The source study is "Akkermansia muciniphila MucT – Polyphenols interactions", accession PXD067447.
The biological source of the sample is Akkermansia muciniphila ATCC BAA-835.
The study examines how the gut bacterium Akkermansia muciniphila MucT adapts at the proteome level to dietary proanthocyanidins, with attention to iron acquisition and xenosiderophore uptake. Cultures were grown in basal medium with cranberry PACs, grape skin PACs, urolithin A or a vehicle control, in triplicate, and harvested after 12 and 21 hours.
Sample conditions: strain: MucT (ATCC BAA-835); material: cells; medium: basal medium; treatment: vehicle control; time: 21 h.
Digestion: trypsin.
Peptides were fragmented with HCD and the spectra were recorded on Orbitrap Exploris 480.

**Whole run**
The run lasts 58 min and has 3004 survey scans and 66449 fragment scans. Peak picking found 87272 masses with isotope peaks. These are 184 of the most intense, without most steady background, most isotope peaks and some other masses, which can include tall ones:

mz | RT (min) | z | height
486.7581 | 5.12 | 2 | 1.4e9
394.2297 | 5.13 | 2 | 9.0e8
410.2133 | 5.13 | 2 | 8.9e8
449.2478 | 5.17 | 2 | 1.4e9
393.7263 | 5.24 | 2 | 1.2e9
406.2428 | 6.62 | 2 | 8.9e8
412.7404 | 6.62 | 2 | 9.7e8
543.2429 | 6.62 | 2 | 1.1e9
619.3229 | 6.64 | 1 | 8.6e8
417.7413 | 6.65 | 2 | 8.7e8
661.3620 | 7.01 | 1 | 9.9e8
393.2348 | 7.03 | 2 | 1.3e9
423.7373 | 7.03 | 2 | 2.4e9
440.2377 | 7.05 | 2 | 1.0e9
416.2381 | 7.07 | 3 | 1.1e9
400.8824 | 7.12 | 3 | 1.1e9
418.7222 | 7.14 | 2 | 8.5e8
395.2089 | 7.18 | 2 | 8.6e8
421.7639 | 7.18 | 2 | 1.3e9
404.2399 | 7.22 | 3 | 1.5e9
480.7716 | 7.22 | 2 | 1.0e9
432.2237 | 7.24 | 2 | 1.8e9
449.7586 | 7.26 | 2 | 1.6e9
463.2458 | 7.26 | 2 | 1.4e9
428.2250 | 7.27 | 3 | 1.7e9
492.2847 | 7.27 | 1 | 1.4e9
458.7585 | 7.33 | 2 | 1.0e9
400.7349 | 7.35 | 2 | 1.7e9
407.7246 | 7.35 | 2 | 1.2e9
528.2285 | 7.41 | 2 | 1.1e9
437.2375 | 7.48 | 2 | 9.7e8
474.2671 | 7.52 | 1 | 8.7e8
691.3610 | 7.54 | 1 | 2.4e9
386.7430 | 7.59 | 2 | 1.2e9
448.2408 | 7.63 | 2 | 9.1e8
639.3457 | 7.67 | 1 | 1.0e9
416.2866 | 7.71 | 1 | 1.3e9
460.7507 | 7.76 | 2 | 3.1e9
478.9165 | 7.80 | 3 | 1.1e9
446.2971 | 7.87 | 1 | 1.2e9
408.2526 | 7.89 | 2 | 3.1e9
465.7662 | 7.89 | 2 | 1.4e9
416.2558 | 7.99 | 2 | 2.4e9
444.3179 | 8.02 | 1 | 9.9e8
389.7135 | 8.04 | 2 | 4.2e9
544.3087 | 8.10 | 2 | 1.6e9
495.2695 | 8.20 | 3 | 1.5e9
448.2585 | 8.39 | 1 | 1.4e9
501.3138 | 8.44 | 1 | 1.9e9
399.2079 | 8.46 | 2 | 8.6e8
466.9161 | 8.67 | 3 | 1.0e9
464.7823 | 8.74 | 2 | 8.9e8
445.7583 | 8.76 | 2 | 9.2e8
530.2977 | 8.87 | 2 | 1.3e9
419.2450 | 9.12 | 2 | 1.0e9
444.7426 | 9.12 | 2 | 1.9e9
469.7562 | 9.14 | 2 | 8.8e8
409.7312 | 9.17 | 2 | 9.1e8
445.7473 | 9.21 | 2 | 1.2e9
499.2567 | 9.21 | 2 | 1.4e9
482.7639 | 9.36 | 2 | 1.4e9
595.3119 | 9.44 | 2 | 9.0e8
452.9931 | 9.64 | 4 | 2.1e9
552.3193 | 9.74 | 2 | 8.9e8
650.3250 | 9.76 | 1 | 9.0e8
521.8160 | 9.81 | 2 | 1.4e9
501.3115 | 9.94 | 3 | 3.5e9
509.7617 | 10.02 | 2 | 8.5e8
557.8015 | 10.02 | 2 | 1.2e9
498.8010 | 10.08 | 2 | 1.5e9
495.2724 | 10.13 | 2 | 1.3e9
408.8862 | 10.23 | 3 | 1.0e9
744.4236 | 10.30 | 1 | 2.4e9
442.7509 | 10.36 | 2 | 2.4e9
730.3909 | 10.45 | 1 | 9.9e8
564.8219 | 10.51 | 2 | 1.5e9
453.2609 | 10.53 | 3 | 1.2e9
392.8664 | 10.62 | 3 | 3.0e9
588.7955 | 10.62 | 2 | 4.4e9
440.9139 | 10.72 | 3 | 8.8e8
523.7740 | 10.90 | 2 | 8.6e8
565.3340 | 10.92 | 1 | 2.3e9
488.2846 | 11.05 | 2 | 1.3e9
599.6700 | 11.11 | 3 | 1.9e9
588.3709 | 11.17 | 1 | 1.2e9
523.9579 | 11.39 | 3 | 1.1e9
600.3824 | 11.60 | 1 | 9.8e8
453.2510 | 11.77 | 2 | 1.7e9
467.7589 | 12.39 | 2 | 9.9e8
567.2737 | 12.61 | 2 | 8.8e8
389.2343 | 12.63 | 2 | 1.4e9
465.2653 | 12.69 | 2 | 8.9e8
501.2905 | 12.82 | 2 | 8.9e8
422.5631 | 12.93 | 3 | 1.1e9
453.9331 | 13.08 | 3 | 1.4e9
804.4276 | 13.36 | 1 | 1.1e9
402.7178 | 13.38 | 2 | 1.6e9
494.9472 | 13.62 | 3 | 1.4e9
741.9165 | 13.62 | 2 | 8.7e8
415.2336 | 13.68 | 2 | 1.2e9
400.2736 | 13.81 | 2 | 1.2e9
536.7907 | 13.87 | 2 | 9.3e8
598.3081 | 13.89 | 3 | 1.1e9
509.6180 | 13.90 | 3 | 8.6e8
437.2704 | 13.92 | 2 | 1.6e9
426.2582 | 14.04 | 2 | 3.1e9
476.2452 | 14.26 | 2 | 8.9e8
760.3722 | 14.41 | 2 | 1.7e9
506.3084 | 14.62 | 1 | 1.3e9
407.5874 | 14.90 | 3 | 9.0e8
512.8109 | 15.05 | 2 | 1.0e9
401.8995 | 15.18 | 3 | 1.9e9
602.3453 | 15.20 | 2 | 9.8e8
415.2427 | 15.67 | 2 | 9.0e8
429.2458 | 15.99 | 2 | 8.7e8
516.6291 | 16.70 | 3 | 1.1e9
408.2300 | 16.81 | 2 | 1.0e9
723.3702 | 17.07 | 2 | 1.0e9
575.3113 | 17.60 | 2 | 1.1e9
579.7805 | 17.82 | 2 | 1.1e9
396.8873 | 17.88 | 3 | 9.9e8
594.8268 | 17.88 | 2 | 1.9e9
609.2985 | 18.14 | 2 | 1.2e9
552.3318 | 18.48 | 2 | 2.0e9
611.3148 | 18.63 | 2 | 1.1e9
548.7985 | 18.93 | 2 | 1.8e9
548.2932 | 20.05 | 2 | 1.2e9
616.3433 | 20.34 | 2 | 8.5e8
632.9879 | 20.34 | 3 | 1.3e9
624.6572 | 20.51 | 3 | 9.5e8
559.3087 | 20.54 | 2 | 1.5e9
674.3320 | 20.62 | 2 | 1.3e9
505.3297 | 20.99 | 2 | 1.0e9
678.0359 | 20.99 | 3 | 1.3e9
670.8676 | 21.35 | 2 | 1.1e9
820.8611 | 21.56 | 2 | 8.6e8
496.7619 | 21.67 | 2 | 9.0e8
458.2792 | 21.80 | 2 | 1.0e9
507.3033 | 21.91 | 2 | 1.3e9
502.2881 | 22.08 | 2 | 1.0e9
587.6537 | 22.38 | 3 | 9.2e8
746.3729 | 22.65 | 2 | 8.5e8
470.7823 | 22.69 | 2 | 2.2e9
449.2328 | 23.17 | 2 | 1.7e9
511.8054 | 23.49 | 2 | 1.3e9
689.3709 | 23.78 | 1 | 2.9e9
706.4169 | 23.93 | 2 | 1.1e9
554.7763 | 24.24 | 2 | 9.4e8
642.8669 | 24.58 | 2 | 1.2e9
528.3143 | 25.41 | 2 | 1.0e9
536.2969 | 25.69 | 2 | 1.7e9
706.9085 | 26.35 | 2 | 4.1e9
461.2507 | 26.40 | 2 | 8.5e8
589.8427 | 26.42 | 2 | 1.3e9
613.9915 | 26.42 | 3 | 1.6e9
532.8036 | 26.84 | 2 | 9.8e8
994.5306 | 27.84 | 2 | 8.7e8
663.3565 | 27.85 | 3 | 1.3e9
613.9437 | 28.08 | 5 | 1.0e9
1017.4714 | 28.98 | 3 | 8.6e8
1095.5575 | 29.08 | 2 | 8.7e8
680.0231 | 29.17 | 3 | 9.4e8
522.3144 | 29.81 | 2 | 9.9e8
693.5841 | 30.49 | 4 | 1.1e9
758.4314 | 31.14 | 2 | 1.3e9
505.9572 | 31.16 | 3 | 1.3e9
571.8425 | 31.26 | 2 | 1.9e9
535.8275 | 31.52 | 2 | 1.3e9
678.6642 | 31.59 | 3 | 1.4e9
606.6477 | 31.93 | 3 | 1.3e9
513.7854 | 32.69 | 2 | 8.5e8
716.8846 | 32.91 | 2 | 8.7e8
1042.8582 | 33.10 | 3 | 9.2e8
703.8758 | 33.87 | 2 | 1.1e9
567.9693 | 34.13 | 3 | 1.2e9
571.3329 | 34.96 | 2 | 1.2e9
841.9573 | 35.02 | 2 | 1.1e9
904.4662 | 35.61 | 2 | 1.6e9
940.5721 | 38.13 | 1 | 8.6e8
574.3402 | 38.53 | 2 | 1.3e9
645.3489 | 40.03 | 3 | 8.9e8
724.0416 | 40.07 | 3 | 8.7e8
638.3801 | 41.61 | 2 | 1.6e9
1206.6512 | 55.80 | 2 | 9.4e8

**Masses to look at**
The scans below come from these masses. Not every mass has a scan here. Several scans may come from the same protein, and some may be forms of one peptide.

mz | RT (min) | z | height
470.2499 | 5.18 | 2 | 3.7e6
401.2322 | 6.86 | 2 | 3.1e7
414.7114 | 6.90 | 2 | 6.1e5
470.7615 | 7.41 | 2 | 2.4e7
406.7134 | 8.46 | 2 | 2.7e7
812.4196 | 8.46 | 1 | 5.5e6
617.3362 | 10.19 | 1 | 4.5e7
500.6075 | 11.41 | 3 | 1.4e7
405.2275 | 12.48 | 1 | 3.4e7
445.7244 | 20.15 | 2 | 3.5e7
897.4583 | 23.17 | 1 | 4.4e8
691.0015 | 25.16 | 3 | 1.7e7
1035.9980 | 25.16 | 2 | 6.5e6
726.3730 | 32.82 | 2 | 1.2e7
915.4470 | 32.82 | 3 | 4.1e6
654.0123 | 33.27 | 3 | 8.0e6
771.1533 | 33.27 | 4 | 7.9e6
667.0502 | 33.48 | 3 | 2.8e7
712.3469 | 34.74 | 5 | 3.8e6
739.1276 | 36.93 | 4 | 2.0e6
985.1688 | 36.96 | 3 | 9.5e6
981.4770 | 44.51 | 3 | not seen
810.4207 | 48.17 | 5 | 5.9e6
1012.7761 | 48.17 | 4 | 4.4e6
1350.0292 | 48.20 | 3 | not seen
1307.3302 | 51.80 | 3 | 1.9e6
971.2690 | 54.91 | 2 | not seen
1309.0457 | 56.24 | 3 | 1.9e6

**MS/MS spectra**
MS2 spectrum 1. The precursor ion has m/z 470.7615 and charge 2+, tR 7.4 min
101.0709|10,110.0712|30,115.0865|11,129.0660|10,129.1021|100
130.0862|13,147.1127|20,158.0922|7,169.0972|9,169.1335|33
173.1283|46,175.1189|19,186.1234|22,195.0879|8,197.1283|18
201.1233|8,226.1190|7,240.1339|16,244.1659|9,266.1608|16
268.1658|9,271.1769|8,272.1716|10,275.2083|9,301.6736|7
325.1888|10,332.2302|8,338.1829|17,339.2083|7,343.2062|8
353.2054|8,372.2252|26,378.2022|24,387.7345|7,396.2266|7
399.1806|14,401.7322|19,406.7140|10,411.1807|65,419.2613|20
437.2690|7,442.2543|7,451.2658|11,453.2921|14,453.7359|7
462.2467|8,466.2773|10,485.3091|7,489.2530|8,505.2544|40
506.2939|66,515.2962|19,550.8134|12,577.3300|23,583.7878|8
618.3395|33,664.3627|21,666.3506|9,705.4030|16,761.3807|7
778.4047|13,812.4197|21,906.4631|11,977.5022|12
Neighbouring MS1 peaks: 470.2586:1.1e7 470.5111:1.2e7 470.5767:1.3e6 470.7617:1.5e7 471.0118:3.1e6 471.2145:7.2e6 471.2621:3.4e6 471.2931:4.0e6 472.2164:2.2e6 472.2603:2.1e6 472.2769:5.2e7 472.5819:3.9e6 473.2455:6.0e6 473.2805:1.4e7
Marked peaks: 110.0712: imm H, 158.0922: y1-NH3+, 169.0972: b2-NH3+, 175.1189: y1+, 186.1234: b2+, 378.2022: y7++, 406.7140: y8++, 462.2467: p-NH3++, 505.2544: y5+, 618.3395: y6+, 812.4197: y8+
First choice: KGHIAMAGR
How sure: confident

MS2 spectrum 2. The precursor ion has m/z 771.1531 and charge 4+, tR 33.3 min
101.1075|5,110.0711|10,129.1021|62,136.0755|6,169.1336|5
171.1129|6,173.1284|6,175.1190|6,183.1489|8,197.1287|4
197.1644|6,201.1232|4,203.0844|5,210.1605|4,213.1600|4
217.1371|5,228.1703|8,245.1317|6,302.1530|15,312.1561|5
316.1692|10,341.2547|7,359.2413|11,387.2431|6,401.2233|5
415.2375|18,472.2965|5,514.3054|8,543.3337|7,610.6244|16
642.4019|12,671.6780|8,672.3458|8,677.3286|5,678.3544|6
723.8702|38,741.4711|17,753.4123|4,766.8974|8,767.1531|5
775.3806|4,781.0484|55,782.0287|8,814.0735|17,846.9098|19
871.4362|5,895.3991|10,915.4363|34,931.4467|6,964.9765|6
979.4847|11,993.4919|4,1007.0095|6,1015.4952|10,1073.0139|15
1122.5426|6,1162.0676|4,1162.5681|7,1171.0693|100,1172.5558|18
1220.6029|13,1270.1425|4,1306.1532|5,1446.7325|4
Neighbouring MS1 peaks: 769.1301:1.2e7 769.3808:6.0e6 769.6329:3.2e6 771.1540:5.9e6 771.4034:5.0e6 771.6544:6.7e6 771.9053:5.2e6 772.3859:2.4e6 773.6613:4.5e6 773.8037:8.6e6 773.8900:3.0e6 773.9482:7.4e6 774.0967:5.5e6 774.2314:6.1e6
Marked peaks: 101.1075: a1+, 110.0711: imm H, 169.1336: int. VP-CO, 171.1129: int. AV, 173.1284: int. TV-CO, 175.1190: y1+, 197.1287: int. VP, 201.1232: int. TV, 203.0844: int. MA, 210.1605: b2-H2O+, 213.1600: int. VL, 217.1371: int. LM-CO, 228.1703: b2+, 245.1317: int. LM, 302.1530: int. MAV, 312.1561: int. PVD, 316.1692: int. LMA, 341.2547: b3+, 359.2413: y3+, 401.2233: int. MAVV, 415.2375: int. VLMA, 472.2965: b4+, 543.3337: b5+, 610.6244: y16+++, 642.4019: b6+, 677.3286: y18+++, 678.3544: y6+, 723.8702: y13++, 741.4711: b7+, 766.8974: p-NH3++++, 767.1531: p-NH3++++ isotope, 781.0484: y21+++, 814.0735: y22+++, 846.9098: y15++, 915.4363: y16++, 964.9765: y17++, 979.4847: y9+, 1015.4952: y18++, 1073.0139: y19++, 1122.5426: y20++, 1162.0676: y21-H2O++, 1162.5681: y21-NH3++, 1171.0693: y21++, 1220.6029: y22++, 1270.1425: y23++, 1446.7325: y13+
First choice: KVLMAVVPVDTVHMDVRPDTAEGFDALR
How sure: confident

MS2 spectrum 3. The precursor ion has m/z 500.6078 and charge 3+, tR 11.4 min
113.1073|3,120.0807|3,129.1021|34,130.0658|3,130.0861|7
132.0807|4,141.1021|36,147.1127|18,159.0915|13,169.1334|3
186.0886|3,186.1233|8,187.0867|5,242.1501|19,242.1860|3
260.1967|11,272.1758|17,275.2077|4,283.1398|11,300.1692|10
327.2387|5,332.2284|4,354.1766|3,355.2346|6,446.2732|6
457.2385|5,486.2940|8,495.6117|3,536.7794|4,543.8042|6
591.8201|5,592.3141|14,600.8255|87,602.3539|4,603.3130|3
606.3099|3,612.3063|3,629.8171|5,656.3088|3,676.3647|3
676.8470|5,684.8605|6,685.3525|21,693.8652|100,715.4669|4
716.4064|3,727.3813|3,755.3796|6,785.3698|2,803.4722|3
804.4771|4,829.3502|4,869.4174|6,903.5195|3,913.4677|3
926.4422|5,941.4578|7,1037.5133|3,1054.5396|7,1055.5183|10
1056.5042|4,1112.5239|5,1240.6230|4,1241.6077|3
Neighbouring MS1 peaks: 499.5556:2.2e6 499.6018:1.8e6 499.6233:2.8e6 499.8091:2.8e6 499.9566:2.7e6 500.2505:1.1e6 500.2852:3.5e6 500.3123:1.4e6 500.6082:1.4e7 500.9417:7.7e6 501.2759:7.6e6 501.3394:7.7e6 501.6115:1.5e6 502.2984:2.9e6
Marked peaks: 129.1021: y1-H2O+, 130.0861: y1-NH3+, 147.1127: y1+, 159.0915: imm W, 186.1233: int. GK, 272.1758: a2+, 275.2077: y2+, 300.1692: b2+, 332.2284: y3+, 446.2732: y4+, 486.2940: y9++, 543.8042: y10++, 591.8201: y11-H2O++, 592.3141: y11-NH3++, 600.8255: y11++, 602.3539: y6+, 684.8605: y12-H2O++, 685.3525: b5+, 693.8652: y12++, 716.4064: y7+, 1037.5133: b9-NH3+, 1054.5396: b9+
First choice: IWNDRVNGVNGKK
How sure: confident

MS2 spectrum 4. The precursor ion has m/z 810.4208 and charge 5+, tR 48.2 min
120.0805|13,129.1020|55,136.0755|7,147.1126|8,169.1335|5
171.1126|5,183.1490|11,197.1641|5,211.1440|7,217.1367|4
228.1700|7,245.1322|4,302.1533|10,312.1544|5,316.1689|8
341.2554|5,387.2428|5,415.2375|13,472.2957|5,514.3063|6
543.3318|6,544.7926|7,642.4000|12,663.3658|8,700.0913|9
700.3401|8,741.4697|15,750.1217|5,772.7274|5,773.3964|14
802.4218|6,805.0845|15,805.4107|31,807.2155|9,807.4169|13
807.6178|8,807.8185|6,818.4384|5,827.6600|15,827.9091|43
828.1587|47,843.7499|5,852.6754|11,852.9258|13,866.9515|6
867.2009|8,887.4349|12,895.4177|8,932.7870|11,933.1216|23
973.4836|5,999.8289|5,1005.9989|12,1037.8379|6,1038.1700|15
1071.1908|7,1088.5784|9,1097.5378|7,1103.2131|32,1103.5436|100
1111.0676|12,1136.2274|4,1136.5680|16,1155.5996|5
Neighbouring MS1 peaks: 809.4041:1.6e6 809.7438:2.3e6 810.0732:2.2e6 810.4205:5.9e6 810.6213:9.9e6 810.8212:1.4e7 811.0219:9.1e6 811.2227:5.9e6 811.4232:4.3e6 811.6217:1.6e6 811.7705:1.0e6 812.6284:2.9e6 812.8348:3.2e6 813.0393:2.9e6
Relative to scan 2, this peptide measures about 966.48 Da heavier. Recurring here: scan 2's b2+, b3+, b4+, b5+, b6+ and b7+. Shifted by that mass, divided by the ion's charge: scan 2's y16+++ to 932.7870 (y24+++ here), y21+++ to 1103.2131 (y29+++ here), y22+++ to 1136.2274 (y30+++ here).
Marked peaks: 120.0805: imm F, 129.1020: y1-H2O+, 136.0755: imm Y, 147.1126: y1+, 211.1440: b2-NH3+, 228.1700: b2+, 302.1533: int. MAV, 312.1544: int. PVD, 316.1689: int. LMA, 341.2554: b3+, 415.2375: int. VLMA, 472.2957: b4+, 543.3318: b5+, 642.4000: b6+, 663.3658: y11++, 741.4697: b7+, 805.0845: y21+++, 818.4384: b15++, 887.4349: y15++, 932.7870: y24+++, 933.1216: y24+++ isotope, 973.4836: y17++, 1037.8379: y27+++, 1038.1700: y27+++ isotope, 1088.5784: b30+++, 1103.2131: y29+++, 1103.5436: y29+++ isotope, 1136.2274: y30+++, 1136.5680: y30+++ isotope
First choice: KVLMAVVPVDTVHMDVRPDTAEGFDALRSLAEYFQK
How sure: fairly confident

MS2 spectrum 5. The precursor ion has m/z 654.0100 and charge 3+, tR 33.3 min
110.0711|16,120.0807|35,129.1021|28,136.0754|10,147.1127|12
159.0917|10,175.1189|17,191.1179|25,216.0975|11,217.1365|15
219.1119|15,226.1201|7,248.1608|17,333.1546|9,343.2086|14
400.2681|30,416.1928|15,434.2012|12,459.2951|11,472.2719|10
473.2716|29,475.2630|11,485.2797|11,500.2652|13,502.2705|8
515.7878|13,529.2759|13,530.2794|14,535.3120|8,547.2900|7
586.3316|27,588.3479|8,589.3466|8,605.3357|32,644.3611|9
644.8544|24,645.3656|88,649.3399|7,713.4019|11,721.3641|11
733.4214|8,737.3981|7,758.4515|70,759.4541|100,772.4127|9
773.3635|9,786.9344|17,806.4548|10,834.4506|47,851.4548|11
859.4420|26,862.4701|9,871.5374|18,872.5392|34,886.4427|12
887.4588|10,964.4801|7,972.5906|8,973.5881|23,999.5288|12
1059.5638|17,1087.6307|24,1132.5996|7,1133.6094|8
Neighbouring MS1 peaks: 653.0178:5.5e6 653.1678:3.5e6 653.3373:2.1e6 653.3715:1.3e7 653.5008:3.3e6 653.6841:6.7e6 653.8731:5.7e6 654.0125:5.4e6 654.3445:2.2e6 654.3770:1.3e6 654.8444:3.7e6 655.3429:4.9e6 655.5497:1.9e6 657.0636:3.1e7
Marked peaks: none
First choice: unassigned
Several fragments fit a peptide of similar m/z: AFNTLIGLNSVR/2 at m/z 652.87, with 175.1189: y1+, 219.1119: b2+, 333.1546: b3+, 434.2012: b4+, 475.2630: y4+, 547.2900: b5+, 588.3479: y5+, 645.3656: y6+, 758.4515: y7+, 871.5374: y8+

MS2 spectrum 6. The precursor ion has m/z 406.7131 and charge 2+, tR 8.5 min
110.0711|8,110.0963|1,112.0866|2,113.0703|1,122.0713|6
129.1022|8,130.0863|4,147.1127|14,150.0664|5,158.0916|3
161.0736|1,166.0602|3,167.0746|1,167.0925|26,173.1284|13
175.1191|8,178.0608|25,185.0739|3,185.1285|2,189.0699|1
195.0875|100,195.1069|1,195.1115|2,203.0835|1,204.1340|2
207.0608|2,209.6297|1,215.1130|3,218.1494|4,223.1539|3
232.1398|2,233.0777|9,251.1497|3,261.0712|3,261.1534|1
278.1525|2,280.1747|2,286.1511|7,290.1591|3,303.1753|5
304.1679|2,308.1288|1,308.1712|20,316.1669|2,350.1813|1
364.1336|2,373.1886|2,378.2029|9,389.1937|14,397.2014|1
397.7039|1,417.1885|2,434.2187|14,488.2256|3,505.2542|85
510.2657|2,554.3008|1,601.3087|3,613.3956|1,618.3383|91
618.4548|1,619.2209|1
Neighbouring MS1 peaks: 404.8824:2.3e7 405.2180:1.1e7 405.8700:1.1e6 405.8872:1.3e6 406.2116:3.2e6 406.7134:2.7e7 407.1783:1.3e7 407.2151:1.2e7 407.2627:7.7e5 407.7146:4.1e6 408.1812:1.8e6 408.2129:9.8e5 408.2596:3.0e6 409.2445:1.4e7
Against scan 1, this peptide measures about 128.10 Da lighter. The peaks in common include scan 1's y1+, y5+, y6+ and y7++.
Marked peaks: 110.0711: imm H, 112.0866: imm R-NH3, 158.0916: y1-NH3+, 167.0925: a2+, 175.1191: y1+, 185.1285: int. IA, 195.0875: b2+, 203.0835: int. AM, 215.1130: y2-NH3+, 223.1539: int. HI-CO, 232.1398: y2+, 251.1497: int. HI, 280.1747: a3+, 286.1511: y3-NH3+, 290.1591: b3-H2O+, 303.1753: y3+, 308.1712: b3+, 316.1669: int. IAM, 378.2029: y7++, 397.7039: p-H2O++, 417.1885: y4-NH3+, 434.2187: y4+, 488.2256: y5-NH3+, 505.2542: y5+, 601.3087: y6-NH3+, 618.3383: y6+
First choice: GHIAMAGR
How sure: confident

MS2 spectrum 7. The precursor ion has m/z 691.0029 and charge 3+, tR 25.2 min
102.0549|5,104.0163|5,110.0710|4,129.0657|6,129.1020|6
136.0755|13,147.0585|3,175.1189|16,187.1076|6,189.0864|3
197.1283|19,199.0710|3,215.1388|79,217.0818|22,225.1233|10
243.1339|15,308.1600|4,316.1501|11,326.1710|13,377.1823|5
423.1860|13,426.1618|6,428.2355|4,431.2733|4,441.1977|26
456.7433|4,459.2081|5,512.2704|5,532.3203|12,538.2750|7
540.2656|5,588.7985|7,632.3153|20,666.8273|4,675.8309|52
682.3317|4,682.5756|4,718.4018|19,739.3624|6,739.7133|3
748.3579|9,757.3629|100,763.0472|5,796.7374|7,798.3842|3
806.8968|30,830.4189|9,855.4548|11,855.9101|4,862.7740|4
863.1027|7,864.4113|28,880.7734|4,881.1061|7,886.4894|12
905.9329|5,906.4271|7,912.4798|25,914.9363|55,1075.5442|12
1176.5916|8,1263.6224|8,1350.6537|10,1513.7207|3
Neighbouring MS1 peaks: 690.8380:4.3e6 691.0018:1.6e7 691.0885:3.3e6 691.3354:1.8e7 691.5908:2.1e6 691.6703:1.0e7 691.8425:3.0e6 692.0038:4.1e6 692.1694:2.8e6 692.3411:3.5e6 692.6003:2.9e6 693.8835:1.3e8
Marked peaks: 102.0549: a1+, 110.0710: imm H, 136.0755: imm Y, 175.1189: y1+, 189.0864: int. ST, 199.0710: int. TD-H2O, 215.1388: a2+, 217.0818: int. TD, 225.1233: b2-H2O+, 243.1339: b2+, 316.1501: int. TDV, 326.1710: b3-H2O+, 428.2355: y6++, 431.2733: y3+, 441.1977: b4-H2O+, 456.7433: y7++, 459.2081: b4+, 532.3203: y4+, 538.2750: y8++, 540.2656: b5-H2O+, 588.7985: y9++, 632.3153: y10++, 666.8273: y11-H2O++, 675.8309: y11++, 718.4018: y5+, 748.3579: y12-H2O++, 757.3629: y12++, 798.3842: y13-NH3++, 806.8968: y13++, 855.4548: y6+, 864.4113: y14++, 905.9329: y15-H2O++, 906.4271: y15-NH3++, 912.4798: y7+, 914.9363: y15++, 1075.5442: y8+, 1176.5916: y9+, 1263.6224: y10+, 1350.6537: y11+, 1513.7207: y12+
First choice: EITDVYSSTYGHWTQKR
How sure: confident

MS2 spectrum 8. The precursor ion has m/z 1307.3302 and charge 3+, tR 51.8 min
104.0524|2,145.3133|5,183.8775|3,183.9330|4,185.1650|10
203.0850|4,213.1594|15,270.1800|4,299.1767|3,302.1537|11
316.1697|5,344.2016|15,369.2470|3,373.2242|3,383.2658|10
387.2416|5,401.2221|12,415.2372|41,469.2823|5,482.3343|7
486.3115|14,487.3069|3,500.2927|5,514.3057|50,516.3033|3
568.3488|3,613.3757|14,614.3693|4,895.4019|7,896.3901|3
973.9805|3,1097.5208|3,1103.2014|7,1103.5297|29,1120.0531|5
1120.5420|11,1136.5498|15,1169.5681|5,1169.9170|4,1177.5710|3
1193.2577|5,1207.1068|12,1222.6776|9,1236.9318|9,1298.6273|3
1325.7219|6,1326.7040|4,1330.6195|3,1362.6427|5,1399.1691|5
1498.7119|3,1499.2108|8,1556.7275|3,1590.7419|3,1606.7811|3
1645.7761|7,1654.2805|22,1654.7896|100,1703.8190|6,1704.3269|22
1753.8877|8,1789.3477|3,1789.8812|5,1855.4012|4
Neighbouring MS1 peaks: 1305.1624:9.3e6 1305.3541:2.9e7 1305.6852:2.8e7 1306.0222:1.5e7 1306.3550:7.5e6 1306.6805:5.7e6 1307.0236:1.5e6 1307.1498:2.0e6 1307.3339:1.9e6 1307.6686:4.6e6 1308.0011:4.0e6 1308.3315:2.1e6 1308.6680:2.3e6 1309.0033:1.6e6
Compared with scan 4, this peptide measures about 128.10 Da lighter. Shifted by that mass: that scan's b3+ to 213.1594 (b2+ here), b4+ to 344.2016 (b3+ here), b5+ to 415.2372 (b4+ here), b6+ to 514.3057 (b5+ here), b7+ to 613.3757 (b6+ here).
Marked peaks: 104.0524: imm M, 185.1650: a2+, 213.1594: b2+, 270.1800: int. AVV, 302.1537: int. MAV, 316.1697: int. LMA, 344.2016: b3+, 387.2416: a4+, 401.2221: int. MAVV, 415.2372: b4+, 486.3115: a5+, 514.3057: b5+, 613.3757: b6+, 1207.1068: y21++, 1325.7219: y11+, 1498.7119: y26++, 1499.2108: y26++ isotope, 1645.7761: y29-NH3++, 1654.2805: y29++, 1703.8190: y30++, 1704.3269: y30++ isotope
First choice: VLMAVVPVDTVHMDVRPDTAEGFDALRSLAEYFQK
How sure: tentative

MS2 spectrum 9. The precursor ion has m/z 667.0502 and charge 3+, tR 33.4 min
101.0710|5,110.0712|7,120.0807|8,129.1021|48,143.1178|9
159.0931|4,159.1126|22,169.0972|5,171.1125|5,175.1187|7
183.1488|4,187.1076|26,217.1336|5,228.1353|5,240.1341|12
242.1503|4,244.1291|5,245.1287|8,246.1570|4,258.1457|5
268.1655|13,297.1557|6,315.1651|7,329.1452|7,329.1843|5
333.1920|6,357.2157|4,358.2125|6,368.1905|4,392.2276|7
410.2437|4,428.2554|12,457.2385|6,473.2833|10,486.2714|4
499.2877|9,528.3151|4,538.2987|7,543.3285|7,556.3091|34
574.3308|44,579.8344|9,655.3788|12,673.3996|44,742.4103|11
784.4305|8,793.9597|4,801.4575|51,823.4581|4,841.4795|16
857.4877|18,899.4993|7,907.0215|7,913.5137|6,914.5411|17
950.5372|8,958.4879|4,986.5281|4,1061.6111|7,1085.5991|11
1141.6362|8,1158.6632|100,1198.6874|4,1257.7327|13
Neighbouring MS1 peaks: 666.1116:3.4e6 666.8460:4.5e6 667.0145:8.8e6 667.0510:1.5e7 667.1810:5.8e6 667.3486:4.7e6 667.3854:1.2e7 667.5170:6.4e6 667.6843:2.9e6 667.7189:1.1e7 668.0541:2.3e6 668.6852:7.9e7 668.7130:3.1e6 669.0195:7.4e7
Marked peaks: 101.0710: imm Q, 120.0807: imm F, 159.1126: a2+, 169.0972: b2-H2O+, 175.1187: y1+, 187.1076: b2+, 217.1336: int. PF-CO, 228.1353: int. QV, 240.1341: int. EK-H2O, 242.1503: int. IQ, 244.1291: int. SVG, 245.1287: int. PF, 246.1570: y2+, 258.1457: int. EK, 268.1655: b3-H2O+, 297.1557: int. VTN-H2O, 315.1651: int. VTN, 329.1452: int. GAAE, 329.1843: int. AEK, 357.2157: int. EKV, 358.2125: int. PFI, 392.2276: y7-H2O++, 473.2833: y4+, 486.2714: int. PFIQ, 574.3308: y5+, 579.8344: y10++, 673.3996: y6+, 742.4103: b8+, 784.4305: y7-NH3+, 801.4575: y7+, 841.4795: b9+, 857.4877: y16++, 907.0215: y17++, 914.5411: y8+, 950.5372: y18++, 1061.6111: y9+, 1085.5991: b11+, 1141.6362: y10-NH3+, 1158.6632: y10+, 1198.6874: b12+, 1257.7327: y11+
First choice: VSVGAAEKVPFIQVTNLAR
How sure: confident

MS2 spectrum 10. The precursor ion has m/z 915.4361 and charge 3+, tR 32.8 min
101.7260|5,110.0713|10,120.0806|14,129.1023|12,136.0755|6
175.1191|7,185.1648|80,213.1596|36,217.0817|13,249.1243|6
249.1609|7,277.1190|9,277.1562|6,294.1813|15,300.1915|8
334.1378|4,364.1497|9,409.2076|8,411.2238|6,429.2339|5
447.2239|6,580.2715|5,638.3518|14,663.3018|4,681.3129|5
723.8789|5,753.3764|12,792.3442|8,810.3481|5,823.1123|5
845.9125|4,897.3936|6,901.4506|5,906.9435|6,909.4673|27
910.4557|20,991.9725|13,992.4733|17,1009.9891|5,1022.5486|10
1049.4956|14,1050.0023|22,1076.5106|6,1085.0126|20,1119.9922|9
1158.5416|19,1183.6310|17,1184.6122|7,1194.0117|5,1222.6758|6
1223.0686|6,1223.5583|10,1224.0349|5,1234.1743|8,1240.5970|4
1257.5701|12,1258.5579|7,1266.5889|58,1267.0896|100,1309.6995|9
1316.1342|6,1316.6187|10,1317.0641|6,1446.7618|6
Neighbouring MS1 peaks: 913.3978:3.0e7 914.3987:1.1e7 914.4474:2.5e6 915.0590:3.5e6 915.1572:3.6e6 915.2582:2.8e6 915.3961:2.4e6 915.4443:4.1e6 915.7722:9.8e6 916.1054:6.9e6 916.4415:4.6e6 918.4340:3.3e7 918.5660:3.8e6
Marked peaks: 110.0713: imm H, 120.0806: imm F, 129.1023: y1-H2O+, 136.0755: imm Y, 185.1648: a2+, 213.1596: b2+, 217.0817: int. SE, 249.1243: int. EF-CO, 277.1190: int. EF, 277.1562: y2-NH3+, 294.1813: y2+, 300.1915: b3+, 334.1378: int. FAD, 364.1497: int. SEF, 409.2076: y3+, 411.2238: b4-H2O+, 429.2339: b4+, 638.3518: y5+, 723.8789: y13++, 753.3764: y6+, 845.9125: y15++, 901.4506: y16-H2O++, 909.4673: y8+, 910.4557: y16++, 991.9725: y17++, 992.4733: y17++ isotope, 1022.5486: y9+, 1049.4956: y18++, 1050.0023: y18++ isotope, 1076.5106: y19-NH3++, 1085.0126: y19++, 1158.5416: y20++, 1222.6758: y11+, 1223.0686: y21++, 1257.5701: y22-H2O++, 1266.5889: y22++, 1267.0896: y22++ isotope, 1309.6995: y12+, 1446.7618: y13+
First choice: IVSEFADYEEDHSSLLGVDTKDFK
How sure: confident

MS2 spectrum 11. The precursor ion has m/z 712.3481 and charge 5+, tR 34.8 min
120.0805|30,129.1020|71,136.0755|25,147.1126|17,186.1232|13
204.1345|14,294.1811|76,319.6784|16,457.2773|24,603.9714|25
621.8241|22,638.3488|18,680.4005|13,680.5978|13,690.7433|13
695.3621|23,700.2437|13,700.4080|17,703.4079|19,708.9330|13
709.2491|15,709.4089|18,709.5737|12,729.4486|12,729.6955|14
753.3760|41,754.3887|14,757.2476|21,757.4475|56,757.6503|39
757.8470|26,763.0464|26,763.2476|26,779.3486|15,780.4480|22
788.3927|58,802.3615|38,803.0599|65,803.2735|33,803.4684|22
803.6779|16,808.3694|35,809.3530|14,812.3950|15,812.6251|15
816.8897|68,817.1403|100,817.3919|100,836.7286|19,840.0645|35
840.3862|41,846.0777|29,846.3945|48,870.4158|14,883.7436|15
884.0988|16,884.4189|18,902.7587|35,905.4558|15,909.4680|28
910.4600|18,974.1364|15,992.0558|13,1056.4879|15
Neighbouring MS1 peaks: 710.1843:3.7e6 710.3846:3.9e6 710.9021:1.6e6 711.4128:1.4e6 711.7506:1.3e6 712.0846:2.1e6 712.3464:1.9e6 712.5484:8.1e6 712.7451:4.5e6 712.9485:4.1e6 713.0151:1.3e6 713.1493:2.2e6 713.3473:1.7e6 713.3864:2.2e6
Relative to scan 10, this peptide measures about 813.42 Da heavier. The peaks in common include that scan's y2+, y5+, y6+ and y8+.
Marked peaks: 120.0805: imm F, 129.1020: y1-H2O+, 136.0755: imm Y, 147.1126: y1+, 294.1811: y2+, 319.6784: y5++, 621.8241: b11++, 638.3488: y5+, 695.3621: b12++, 708.9330: p-NH3^5, 753.3760: y6+, 779.3486: b20+++, 788.3927: b14++, 808.3694: b21+++, 883.7436: b23+++, 902.7587: b24+++, 909.4680: y8+, 910.4600: b8-NH3+, 974.1364: b26+++, 1056.4879: b18++
First choice: LRDESGRIVSEFADYEEDHSSLLGVDTKDFK
How sure: fairly confident

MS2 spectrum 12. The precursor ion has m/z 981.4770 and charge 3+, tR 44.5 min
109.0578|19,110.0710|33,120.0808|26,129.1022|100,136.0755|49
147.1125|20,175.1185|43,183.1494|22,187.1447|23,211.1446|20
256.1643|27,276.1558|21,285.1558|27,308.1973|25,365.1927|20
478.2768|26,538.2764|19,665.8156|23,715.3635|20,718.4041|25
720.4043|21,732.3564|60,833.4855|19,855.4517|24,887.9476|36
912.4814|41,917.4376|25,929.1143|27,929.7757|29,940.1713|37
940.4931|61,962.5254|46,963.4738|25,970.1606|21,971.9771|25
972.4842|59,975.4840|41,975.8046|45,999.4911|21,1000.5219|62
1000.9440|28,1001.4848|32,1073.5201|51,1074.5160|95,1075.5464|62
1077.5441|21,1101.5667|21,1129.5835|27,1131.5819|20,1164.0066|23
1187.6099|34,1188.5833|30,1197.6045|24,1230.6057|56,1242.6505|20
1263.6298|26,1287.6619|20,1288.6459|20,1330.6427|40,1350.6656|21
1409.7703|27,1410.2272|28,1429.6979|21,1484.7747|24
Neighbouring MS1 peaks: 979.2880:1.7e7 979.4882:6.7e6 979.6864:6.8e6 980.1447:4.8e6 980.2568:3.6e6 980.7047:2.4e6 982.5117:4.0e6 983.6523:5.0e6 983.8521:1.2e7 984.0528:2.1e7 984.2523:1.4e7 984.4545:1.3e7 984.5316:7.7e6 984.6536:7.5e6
Compared with scan 7, the neutral mass is about 871.42 Da heavier. The peaks in common include that scan's y1+, y5+, y6+, y7+, y8+, y8++, y10+ and y11+. Shifted by that mass: that scan's b4+ to 1330.6427 (b11+ here).
Marked peaks: 110.0710: imm H, 136.0755: imm Y, 175.1185: y1+, 187.1447: a2+, 538.2764: y8++, 665.8156: b11++, 715.3635: b12++, 718.4041: y5+, 855.4517: y6+, 912.4814: y7+, 975.4840: p-H2O+++, 975.8046: p-NH3+++, 1001.4848: b8+, 1075.5464: y8+, 1197.6045: b10-H2O+, 1263.6298: y10+, 1330.6427: b11+, 1350.6656: y11+, 1429.6979: b12+
First choice: TIDEWAREITDVYSSTYGHWTQKR
How sure: fairly confident

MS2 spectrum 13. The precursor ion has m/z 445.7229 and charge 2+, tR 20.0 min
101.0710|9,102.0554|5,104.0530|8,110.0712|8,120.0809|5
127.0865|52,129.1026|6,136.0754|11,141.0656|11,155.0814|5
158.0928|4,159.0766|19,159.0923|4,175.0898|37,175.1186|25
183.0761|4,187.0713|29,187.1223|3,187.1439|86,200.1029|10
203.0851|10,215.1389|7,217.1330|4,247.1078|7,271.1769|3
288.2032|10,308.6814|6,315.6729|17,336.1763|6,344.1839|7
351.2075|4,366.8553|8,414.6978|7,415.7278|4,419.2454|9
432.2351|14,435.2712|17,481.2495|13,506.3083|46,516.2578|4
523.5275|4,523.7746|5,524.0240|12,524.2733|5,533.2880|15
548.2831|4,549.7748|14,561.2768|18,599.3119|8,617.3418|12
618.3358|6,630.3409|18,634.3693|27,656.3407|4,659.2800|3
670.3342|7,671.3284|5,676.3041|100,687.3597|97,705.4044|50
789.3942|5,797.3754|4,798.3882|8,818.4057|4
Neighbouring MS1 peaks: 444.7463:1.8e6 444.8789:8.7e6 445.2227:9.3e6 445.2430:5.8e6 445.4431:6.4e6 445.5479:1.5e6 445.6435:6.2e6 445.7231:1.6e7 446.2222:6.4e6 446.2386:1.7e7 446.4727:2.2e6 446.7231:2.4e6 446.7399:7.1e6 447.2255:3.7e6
Marked peaks: 102.0554: imm E, 158.0928: y1-NH3+, 159.0923: imm W, 175.1186: y1+, 187.1439: a2+, 215.1389: b2+, 432.2351: y3+, 561.2768: y4+, 659.2800: y5-NH3+, 676.3041: y5+, 789.3942: y6+
First choice: TIDEWAR
How sure: fairly confident
Probable second peptide in the scan: AMGPNMLR/2 at m/z 445.22, with 203.0851: b2+, 288.2032: y2+, 419.2454: y3+, 533.2880: y4+, 630.3409: y5+, 687.3597: y6+, 818.4057: y7+

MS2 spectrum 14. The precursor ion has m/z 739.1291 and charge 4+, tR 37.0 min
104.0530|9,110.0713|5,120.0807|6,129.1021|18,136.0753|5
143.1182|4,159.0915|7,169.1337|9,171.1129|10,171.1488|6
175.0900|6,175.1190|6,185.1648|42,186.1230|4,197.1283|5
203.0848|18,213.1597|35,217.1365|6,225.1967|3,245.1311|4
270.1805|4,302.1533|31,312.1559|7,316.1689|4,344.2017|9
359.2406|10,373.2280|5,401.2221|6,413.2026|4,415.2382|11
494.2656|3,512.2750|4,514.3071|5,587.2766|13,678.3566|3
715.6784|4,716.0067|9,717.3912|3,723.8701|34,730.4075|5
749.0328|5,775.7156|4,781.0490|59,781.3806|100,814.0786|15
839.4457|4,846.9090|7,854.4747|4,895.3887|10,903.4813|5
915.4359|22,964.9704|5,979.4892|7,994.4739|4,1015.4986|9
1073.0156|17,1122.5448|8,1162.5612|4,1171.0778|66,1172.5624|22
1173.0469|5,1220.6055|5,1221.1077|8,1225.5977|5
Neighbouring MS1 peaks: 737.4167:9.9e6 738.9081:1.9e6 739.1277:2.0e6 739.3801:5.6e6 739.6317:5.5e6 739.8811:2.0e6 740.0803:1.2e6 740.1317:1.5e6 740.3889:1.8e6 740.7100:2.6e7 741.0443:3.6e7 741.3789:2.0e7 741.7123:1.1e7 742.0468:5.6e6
Compared with scan 2, the neutral mass is about 128.10 Da lighter. Recurring here: scan 2's y17++, y18++, y19++, y20++, y21++, y21+++, y22++ and y22+++. Moved by the same mass: scan 2's b3+ to 213.1597 (b2+ here), b4+ to 344.2017 (b3+ here), b5+ to 415.2382 (b4+ here), b6+ to 514.3071 (b5+ here).
Marked peaks: 104.0530: imm M, 110.0713: imm H, 120.0807: imm F, 143.1182: int. AV-CO, 169.1337: int. VP-CO, 171.1129: int. AV, 175.0900: int. MA-CO, 175.1190: y1+, 185.1648: a2+, 197.1283: int. VP, 203.0848: int. MA, 213.1597: b2+, 217.1365: int. LM-CO, 245.1311: int. LM, 270.1805: int. AVV, 302.1533: int. MAV, 312.1559: int. PVD, 316.1689: int. LMA, 344.2017: b3+, 359.2406: y3+, 401.2221: int. MAVV, 413.2026: int. PVDT, 415.2382: b4+, 512.2750: int. PVDTV, 514.3071: b5+, 587.2766: y11-H2O++, 678.3566: y6+, 715.6784: y19+++, 716.0067: y19+++ isotope, 723.8701: y13++, 781.0490: y21+++, 781.3806: y14++, 814.0786: y22+++, 846.9090: y15++, 915.4359: y16++, 964.9704: y17++, 979.4892: y9+, 1015.4986: y18++, 1073.0156: y19++, 1122.5448: y20++, 1162.5612: y21-NH3++, 1171.0778: y21++, 1220.6055: y22++, 1221.1077: y22++ isotope
First choice: VLMAVVPVDTVHMDVRPDTAEGFDALR
How sure: confident

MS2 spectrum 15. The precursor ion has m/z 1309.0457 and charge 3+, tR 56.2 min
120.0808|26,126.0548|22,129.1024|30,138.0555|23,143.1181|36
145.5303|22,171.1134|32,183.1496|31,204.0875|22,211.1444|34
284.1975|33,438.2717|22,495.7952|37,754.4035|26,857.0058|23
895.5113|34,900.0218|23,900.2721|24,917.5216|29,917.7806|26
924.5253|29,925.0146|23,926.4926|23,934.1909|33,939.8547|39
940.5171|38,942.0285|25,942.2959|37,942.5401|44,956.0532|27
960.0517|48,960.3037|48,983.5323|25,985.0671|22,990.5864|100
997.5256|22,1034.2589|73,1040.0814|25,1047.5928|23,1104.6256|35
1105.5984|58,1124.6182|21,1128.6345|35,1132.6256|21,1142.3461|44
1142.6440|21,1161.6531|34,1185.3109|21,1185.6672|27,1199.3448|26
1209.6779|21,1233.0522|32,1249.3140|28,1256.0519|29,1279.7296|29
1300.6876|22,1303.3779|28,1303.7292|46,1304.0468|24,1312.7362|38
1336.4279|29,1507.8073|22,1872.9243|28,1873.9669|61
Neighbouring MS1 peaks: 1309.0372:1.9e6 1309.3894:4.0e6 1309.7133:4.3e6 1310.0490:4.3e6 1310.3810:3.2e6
Marked peaks: 495.7952: y9++, 926.4926: b18++, 990.5864: y9+, 997.5256: b10+, 1105.5984: y10+, 1142.6440: y20++, 1303.3779: p-NH3+++, 1507.8073: b28-H2O++
First choice: ALGEEVLDGILDKSSNPLLLILDC[Propionamide]VQDPHNLGAILR
How sure: doubtful

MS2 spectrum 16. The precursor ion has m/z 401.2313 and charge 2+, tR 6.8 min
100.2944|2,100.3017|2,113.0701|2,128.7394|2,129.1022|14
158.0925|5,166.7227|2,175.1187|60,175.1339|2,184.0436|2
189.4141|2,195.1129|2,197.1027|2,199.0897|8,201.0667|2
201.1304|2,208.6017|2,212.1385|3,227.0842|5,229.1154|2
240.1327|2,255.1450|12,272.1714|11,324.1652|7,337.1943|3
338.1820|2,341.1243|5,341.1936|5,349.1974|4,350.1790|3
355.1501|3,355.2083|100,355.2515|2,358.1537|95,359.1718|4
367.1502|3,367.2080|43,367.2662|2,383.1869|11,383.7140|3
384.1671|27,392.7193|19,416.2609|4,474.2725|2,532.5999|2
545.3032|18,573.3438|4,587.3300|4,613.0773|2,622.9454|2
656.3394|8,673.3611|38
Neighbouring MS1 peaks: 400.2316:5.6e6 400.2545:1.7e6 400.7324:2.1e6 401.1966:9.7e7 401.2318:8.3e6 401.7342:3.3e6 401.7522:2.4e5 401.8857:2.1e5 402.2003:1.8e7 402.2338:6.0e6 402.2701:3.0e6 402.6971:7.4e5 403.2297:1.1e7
Marked peaks: none
First choice: no peptide assigned

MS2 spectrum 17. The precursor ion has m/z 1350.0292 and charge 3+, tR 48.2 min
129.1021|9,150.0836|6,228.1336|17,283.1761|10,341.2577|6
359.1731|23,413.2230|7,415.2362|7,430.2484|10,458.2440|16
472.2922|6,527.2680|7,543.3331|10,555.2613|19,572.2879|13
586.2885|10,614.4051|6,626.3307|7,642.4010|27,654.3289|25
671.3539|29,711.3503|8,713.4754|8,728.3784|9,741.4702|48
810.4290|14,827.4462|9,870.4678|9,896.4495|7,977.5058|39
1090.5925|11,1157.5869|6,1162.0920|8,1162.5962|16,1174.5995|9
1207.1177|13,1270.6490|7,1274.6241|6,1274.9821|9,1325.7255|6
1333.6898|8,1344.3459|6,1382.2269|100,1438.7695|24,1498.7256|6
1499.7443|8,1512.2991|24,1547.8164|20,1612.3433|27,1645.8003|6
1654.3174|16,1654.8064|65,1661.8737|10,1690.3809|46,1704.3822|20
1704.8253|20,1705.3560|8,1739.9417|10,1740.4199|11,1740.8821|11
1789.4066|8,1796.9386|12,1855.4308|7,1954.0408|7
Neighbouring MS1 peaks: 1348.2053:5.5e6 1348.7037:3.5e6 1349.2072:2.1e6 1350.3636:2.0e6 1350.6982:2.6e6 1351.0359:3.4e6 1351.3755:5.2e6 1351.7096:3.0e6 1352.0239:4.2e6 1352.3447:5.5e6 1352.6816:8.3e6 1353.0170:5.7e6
The same neutral mass as scan 4, in a different charge state and at about the same time. The peaks in common include that scan's b3+, b4+, b5+, b6+ and b7+.
Marked peaks: 129.1021: y1-H2O+, 228.1336: b4-NH3++, 341.2577: b3+, 472.2922: b4+, 543.3331: b5+, 614.4051: a6+, 642.4010: b6+, 713.4754: a7+, 741.4702: b7+, 1157.5869: y20++, 1207.1177: y21++, 1325.7255: y11+, 1344.3459: p-NH3+++, 1498.7256: y26++, 1645.8003: y29-NH3++, 1654.3174: y29++
First choice: KVLMAVVPVDTVHMDVRPDTAEGFDALRSLAEYFQK
How sure: fairly confident

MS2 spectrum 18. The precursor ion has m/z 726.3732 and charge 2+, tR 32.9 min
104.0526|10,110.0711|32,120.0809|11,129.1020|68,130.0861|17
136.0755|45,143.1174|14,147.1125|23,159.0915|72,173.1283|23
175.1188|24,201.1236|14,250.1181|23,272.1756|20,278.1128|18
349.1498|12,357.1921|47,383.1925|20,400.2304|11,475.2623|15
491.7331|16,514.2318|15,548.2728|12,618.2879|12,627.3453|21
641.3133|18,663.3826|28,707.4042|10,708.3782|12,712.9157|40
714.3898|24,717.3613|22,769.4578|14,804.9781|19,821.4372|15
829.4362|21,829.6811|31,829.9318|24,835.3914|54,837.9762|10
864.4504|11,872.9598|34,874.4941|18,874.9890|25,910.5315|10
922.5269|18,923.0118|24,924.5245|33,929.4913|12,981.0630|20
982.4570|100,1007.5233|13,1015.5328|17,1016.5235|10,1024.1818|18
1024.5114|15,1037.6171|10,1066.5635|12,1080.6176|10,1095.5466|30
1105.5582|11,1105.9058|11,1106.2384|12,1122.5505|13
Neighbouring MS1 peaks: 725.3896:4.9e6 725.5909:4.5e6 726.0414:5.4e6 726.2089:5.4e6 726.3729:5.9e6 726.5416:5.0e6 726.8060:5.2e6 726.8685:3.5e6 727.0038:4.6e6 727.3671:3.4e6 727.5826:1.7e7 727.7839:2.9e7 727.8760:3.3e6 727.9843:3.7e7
Marked peaks: 120.0809: imm F, 143.1174: a2+, 159.0915: imm W, 175.1188: y1+, 357.1921: b3+, 475.2623: y4+, 491.7331: y9++, 548.2728: y10++, 641.3133: y11++, 717.3613: p-H2O++, 835.3914: y8+, 982.4570: y9+, 1095.5466: y10+, 1105.5582: b10+
First choice: GIWIFGTSDKGDR
How sure: fairly confident

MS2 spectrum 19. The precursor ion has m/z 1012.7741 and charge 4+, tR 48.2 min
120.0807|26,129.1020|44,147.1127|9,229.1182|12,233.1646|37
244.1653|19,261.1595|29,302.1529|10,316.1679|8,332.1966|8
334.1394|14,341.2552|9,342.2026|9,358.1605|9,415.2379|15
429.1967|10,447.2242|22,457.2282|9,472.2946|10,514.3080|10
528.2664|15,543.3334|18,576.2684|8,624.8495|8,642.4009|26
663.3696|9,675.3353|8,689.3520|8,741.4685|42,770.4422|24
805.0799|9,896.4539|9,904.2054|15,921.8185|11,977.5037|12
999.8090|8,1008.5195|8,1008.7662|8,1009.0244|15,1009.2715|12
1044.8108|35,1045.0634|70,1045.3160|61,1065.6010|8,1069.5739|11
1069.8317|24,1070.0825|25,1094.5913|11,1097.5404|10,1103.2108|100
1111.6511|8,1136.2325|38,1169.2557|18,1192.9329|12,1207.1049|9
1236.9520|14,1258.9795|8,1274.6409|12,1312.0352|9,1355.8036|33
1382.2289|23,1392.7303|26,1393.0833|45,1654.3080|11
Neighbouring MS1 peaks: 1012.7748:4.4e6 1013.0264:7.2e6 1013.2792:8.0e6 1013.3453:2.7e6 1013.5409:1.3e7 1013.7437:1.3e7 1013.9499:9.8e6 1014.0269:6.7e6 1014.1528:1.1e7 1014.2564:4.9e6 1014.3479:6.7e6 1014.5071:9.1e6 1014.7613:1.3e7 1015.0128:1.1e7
Same neutral mass as scan 4, in a different charge state and at about the same time. Recurring here: scan 4's b5+, b6+, b7+, y1+, y11++, y21+++, y29+++ and y30+++.
Marked peaks: 120.0807: imm F, 129.1020: y1-H2O+, 147.1127: y1+, 302.1529: int. MAV, 316.1679: int. LMA, 334.1394: int. EGF, 341.2552: b3+, 415.2379: int. VLMA, 447.2242: int. FDAL, 472.2946: b4+, 543.3334: b5+, 642.4009: b6+, 663.3696: y11++, 741.4685: b7+, 805.0799: y21+++, 1008.5195: p-NH3++++, 1008.7662: p-NH3++++ isotope, 1009.0244: p-NH3++++ 2nd isotope, 1009.2715: p-NH3++++ 3rd isotope, 1103.2108: y29+++, 1136.2325: y30+++, 1169.2557: y31+++, 1192.9329: y32+++, 1207.1049: y21++, 1654.3080: y29++
First choice: KVLMAVVPVDTVHMDVRPDTAEGFDALRSLAEYFQK
How sure: tentative

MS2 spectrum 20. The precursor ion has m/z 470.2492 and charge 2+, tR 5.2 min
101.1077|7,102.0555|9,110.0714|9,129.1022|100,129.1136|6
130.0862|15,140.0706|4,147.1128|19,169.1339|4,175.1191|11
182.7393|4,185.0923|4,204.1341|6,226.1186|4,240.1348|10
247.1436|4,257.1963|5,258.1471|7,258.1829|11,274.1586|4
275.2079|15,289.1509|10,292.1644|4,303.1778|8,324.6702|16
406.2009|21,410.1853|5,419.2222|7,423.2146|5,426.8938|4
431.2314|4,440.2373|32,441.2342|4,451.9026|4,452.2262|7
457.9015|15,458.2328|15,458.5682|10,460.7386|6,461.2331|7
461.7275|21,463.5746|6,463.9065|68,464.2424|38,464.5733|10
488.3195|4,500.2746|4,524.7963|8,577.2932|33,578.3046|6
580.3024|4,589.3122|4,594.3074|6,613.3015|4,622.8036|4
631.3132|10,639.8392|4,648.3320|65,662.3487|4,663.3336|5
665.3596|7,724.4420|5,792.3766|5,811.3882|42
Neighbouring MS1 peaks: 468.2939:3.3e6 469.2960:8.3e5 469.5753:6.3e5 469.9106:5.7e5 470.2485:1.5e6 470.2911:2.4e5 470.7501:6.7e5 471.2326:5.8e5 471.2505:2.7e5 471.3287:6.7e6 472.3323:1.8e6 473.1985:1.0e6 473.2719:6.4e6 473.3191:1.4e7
Marked peaks: 101.1077: a1+, 110.0714: imm H, 129.1136: imm R, 175.1191: y1+, 274.1586: b2-H2O+, 289.1509: y4++, 292.1644: b2+, 303.1778: y2+, 324.6702: y5++, 406.2009: y6++, 423.2146: y3-NH3+, 440.2373: y3+, 577.2932: y4+, 631.3132: y5-NH3+, 648.3320: y5+, 811.3882: y6+
First choice: KYAHHQR
How sure: confident

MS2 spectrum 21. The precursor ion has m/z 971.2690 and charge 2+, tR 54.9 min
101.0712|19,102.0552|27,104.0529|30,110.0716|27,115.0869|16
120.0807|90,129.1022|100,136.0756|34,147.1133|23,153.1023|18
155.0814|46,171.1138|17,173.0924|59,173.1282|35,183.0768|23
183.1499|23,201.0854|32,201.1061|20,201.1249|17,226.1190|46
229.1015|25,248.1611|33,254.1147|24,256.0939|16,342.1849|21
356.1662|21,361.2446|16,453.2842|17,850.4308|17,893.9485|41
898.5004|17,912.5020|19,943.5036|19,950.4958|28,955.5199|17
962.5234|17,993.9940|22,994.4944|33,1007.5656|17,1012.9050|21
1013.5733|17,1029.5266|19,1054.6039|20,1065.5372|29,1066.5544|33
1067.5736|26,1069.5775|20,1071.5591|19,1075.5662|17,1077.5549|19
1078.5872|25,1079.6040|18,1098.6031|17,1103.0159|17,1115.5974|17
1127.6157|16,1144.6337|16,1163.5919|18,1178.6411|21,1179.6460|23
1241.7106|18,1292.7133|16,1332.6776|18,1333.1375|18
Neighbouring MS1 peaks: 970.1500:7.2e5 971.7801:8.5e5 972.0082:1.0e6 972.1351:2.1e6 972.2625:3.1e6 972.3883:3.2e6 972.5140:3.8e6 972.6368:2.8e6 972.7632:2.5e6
Marked peaks: none
First choice: unassigned

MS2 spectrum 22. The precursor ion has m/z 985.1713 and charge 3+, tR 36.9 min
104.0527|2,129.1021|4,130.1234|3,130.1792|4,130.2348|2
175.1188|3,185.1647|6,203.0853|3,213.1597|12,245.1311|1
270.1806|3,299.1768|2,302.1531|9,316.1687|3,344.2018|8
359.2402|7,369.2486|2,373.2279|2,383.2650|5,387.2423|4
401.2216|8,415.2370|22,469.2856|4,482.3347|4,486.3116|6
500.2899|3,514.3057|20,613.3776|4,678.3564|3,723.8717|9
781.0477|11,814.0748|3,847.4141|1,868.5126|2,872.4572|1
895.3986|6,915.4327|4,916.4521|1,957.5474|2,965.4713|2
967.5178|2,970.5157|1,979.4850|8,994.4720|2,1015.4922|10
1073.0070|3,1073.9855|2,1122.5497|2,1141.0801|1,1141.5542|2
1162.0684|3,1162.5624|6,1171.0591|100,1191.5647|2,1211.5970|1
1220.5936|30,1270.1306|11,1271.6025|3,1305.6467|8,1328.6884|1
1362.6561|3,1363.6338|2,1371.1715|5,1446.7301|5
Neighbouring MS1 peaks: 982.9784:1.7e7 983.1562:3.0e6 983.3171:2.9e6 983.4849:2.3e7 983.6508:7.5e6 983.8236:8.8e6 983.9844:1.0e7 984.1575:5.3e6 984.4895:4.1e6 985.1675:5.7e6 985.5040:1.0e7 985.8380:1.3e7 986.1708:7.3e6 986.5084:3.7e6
The same neutral mass as scan 14, at another charge and at about the same time. Recurring here: scan 14's y6+, y9+, y13++, y16++, y18++, y19++, y21++ and y22++.
Marked peaks: 104.0527: imm M, 175.1188: y1+, 185.1647: a2+, 203.0853: int. MA, 213.1597: b2+, 245.1311: int. LM, 270.1806: int. AVV, 302.1531: int. MAV, 316.1687: int. LMA, 344.2018: b3+, 359.2402: y3+, 387.2423: a4+, 401.2216: int. MAVV, 415.2370: b4+, 486.3116: a5+, 514.3057: b5+, 613.3776: b6+, 678.3564: y6+, 723.8717: y13++, 915.4327: y16++, 979.4850: y9+, 1015.4922: y18++, 1073.0070: y19++, 1162.0684: y21-H2O++, 1162.5624: y21-NH3++, 1171.0591: y21++, 1191.5647: y11+, 1211.5970: y22-H2O++, 1220.5936: y22++, 1270.1306: y23++, 1305.6467: y24++, 1362.6561: y25-NH3++, 1371.1715: y25++, 1446.7301: y13+
First choice: VLMAVVPVDTVHMDVRPDTAEGFDALR
How sure: confident

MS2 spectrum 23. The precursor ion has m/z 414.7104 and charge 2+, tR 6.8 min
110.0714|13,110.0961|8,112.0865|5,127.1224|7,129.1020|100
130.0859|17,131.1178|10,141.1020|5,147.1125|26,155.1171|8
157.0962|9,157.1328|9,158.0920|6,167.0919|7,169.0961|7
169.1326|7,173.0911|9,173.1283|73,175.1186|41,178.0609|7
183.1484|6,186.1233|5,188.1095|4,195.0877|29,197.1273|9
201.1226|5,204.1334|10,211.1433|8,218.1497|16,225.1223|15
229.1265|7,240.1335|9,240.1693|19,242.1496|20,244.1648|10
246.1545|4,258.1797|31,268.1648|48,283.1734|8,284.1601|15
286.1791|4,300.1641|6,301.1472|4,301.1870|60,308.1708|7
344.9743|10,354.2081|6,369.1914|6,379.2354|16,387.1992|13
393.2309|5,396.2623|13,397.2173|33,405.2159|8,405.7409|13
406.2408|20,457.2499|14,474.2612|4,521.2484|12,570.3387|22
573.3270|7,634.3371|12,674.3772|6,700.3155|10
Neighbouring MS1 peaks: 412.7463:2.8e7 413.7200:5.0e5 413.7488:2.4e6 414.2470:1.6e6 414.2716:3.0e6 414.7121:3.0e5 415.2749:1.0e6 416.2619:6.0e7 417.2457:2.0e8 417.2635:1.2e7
Relative to scan 6, this peptide measures about 15.99 Da heavier. The peaks in common include scan 6's b2+, b3+ and y1+. Shifted by that mass: scan 6's y5+ to 521.2484, y6+ to 634.3371.
Marked peaks: 110.0714: imm H, 112.0865: imm R-NH3, 158.0920: y1-NH3+, 167.0919: a2+, 175.1186: y1+, 195.0877: b2+, 308.1708: b3+, 457.2499: y5-CH4SO+, 521.2484: y5+, 570.3387: y6-CH4SO+, 634.3371: y6+
First choice: GHIAM[Oxidation]AGR
How sure: fairly confident

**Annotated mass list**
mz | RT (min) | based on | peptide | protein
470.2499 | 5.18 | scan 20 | KYAHHQR | DUF3313 domain-containing protein (B2UPS7)
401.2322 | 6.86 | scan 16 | unlabelled | -
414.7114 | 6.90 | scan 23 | GHIAM[Oxidation]AGR | DUF3313 domain-containing protein (B2UPS7)
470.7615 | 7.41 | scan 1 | KGHIAMAGR | DUF3313 domain-containing protein (B2UPS7)
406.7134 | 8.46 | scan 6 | GHIAMAGR | DUF3313 domain-containing protein (B2UPS7)
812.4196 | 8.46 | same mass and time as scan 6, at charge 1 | GHIAMAGR | DUF3313 domain-containing protein (B2UPS7)
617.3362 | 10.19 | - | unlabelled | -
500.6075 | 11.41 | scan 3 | IWNDRVNGVNGKK | DUF3313 domain-containing protein (B2UPS7)
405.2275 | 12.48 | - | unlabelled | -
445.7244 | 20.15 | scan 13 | TIDEWAR | DUF3313 domain-containing protein (B2UPS7)
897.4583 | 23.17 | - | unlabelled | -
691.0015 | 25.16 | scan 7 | EITDVYSSTYGHWTQKR | DUF3313 domain-containing protein (B2UPS7)
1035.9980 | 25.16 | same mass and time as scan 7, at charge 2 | EITDVYSSTYGHWTQKR | DUF3313 domain-containing protein (B2UPS7)
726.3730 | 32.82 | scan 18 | GIWIFGTSDKGDR | RNA methyltransferase, TrmH family, group 3 (B2UR21)
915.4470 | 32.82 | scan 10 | IVSEFADYEEDHSSLLGVDTKDFK | DUF3313 domain-containing protein (B2UPS7)
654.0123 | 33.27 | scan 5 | unlabelled | -
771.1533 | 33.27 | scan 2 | KVLMAVVPVDTVHMDVRPDTAEGFDALR | DUF3313 domain-containing protein (B2UPS7)
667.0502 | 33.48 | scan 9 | VSVGAAEKVPFIQVTNLAR | RNA methyltransferase, TrmH family, group 3 (B2UR21)
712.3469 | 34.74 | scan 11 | LRDESGRIVSEFADYEEDHSSLLGVDTKDFK | DUF3313 domain-containing protein (B2UPS7)
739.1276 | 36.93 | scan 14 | VLMAVVPVDTVHMDVRPDTAEGFDALR | DUF3313 domain-containing protein (B2UPS7)
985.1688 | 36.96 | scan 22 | VLMAVVPVDTVHMDVRPDTAEGFDALR | DUF3313 domain-containing protein (B2UPS7)
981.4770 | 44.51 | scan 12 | TIDEWAREITDVYSSTYGHWTQKR | DUF3313 domain-containing protein (B2UPS7)
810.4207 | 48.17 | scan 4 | KVLMAVVPVDTVHMDVRPDTAEGFDALRSLAEYFQK | DUF3313 domain-containing protein (B2UPS7)
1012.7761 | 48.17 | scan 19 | KVLMAVVPVDTVHMDVRPDTAEGFDALRSLAEYFQK (uncertain) | DUF3313 domain-containing protein (B2UPS7), if the peptide is right
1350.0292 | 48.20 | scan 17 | KVLMAVVPVDTVHMDVRPDTAEGFDALRSLAEYFQK | DUF3313 domain-containing protein (B2UPS7)
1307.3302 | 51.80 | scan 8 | VLMAVVPVDTVHMDVRPDTAEGFDALRSLAEYFQK (uncertain) | DUF3313 domain-containing protein (B2UPS7), if the peptide is right
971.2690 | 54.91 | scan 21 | unlabelled | -
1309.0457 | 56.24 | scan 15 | ALGEEVLDGILDKSSNPLLLILDC[Propionamide]VQDPHNLGAILR (only a guess) | RNA methyltransferase, TrmH family, group 3 (B2UR21), if the peptide is right

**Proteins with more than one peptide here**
- Scans 1, 2, 3, 4, 6, 7, 10, 11, 12, 13, 14, 17, 20, 22 and 23: 12 peptides of DUF3313 domain-containing protein (Amuc_2147, B2UPS7). These scans cover residues 63-110 and 175-245 of its 252 residues. Scans 8 and 19 may belong here too.
- Scans 9 and 18: 2 peptides of RNA methyltransferase, TrmH family, group 3 (Amuc_1080, B2UR21). These scans cover residues 91-109 and 118-130 of its 193 residues. Scan 15 may belong here too.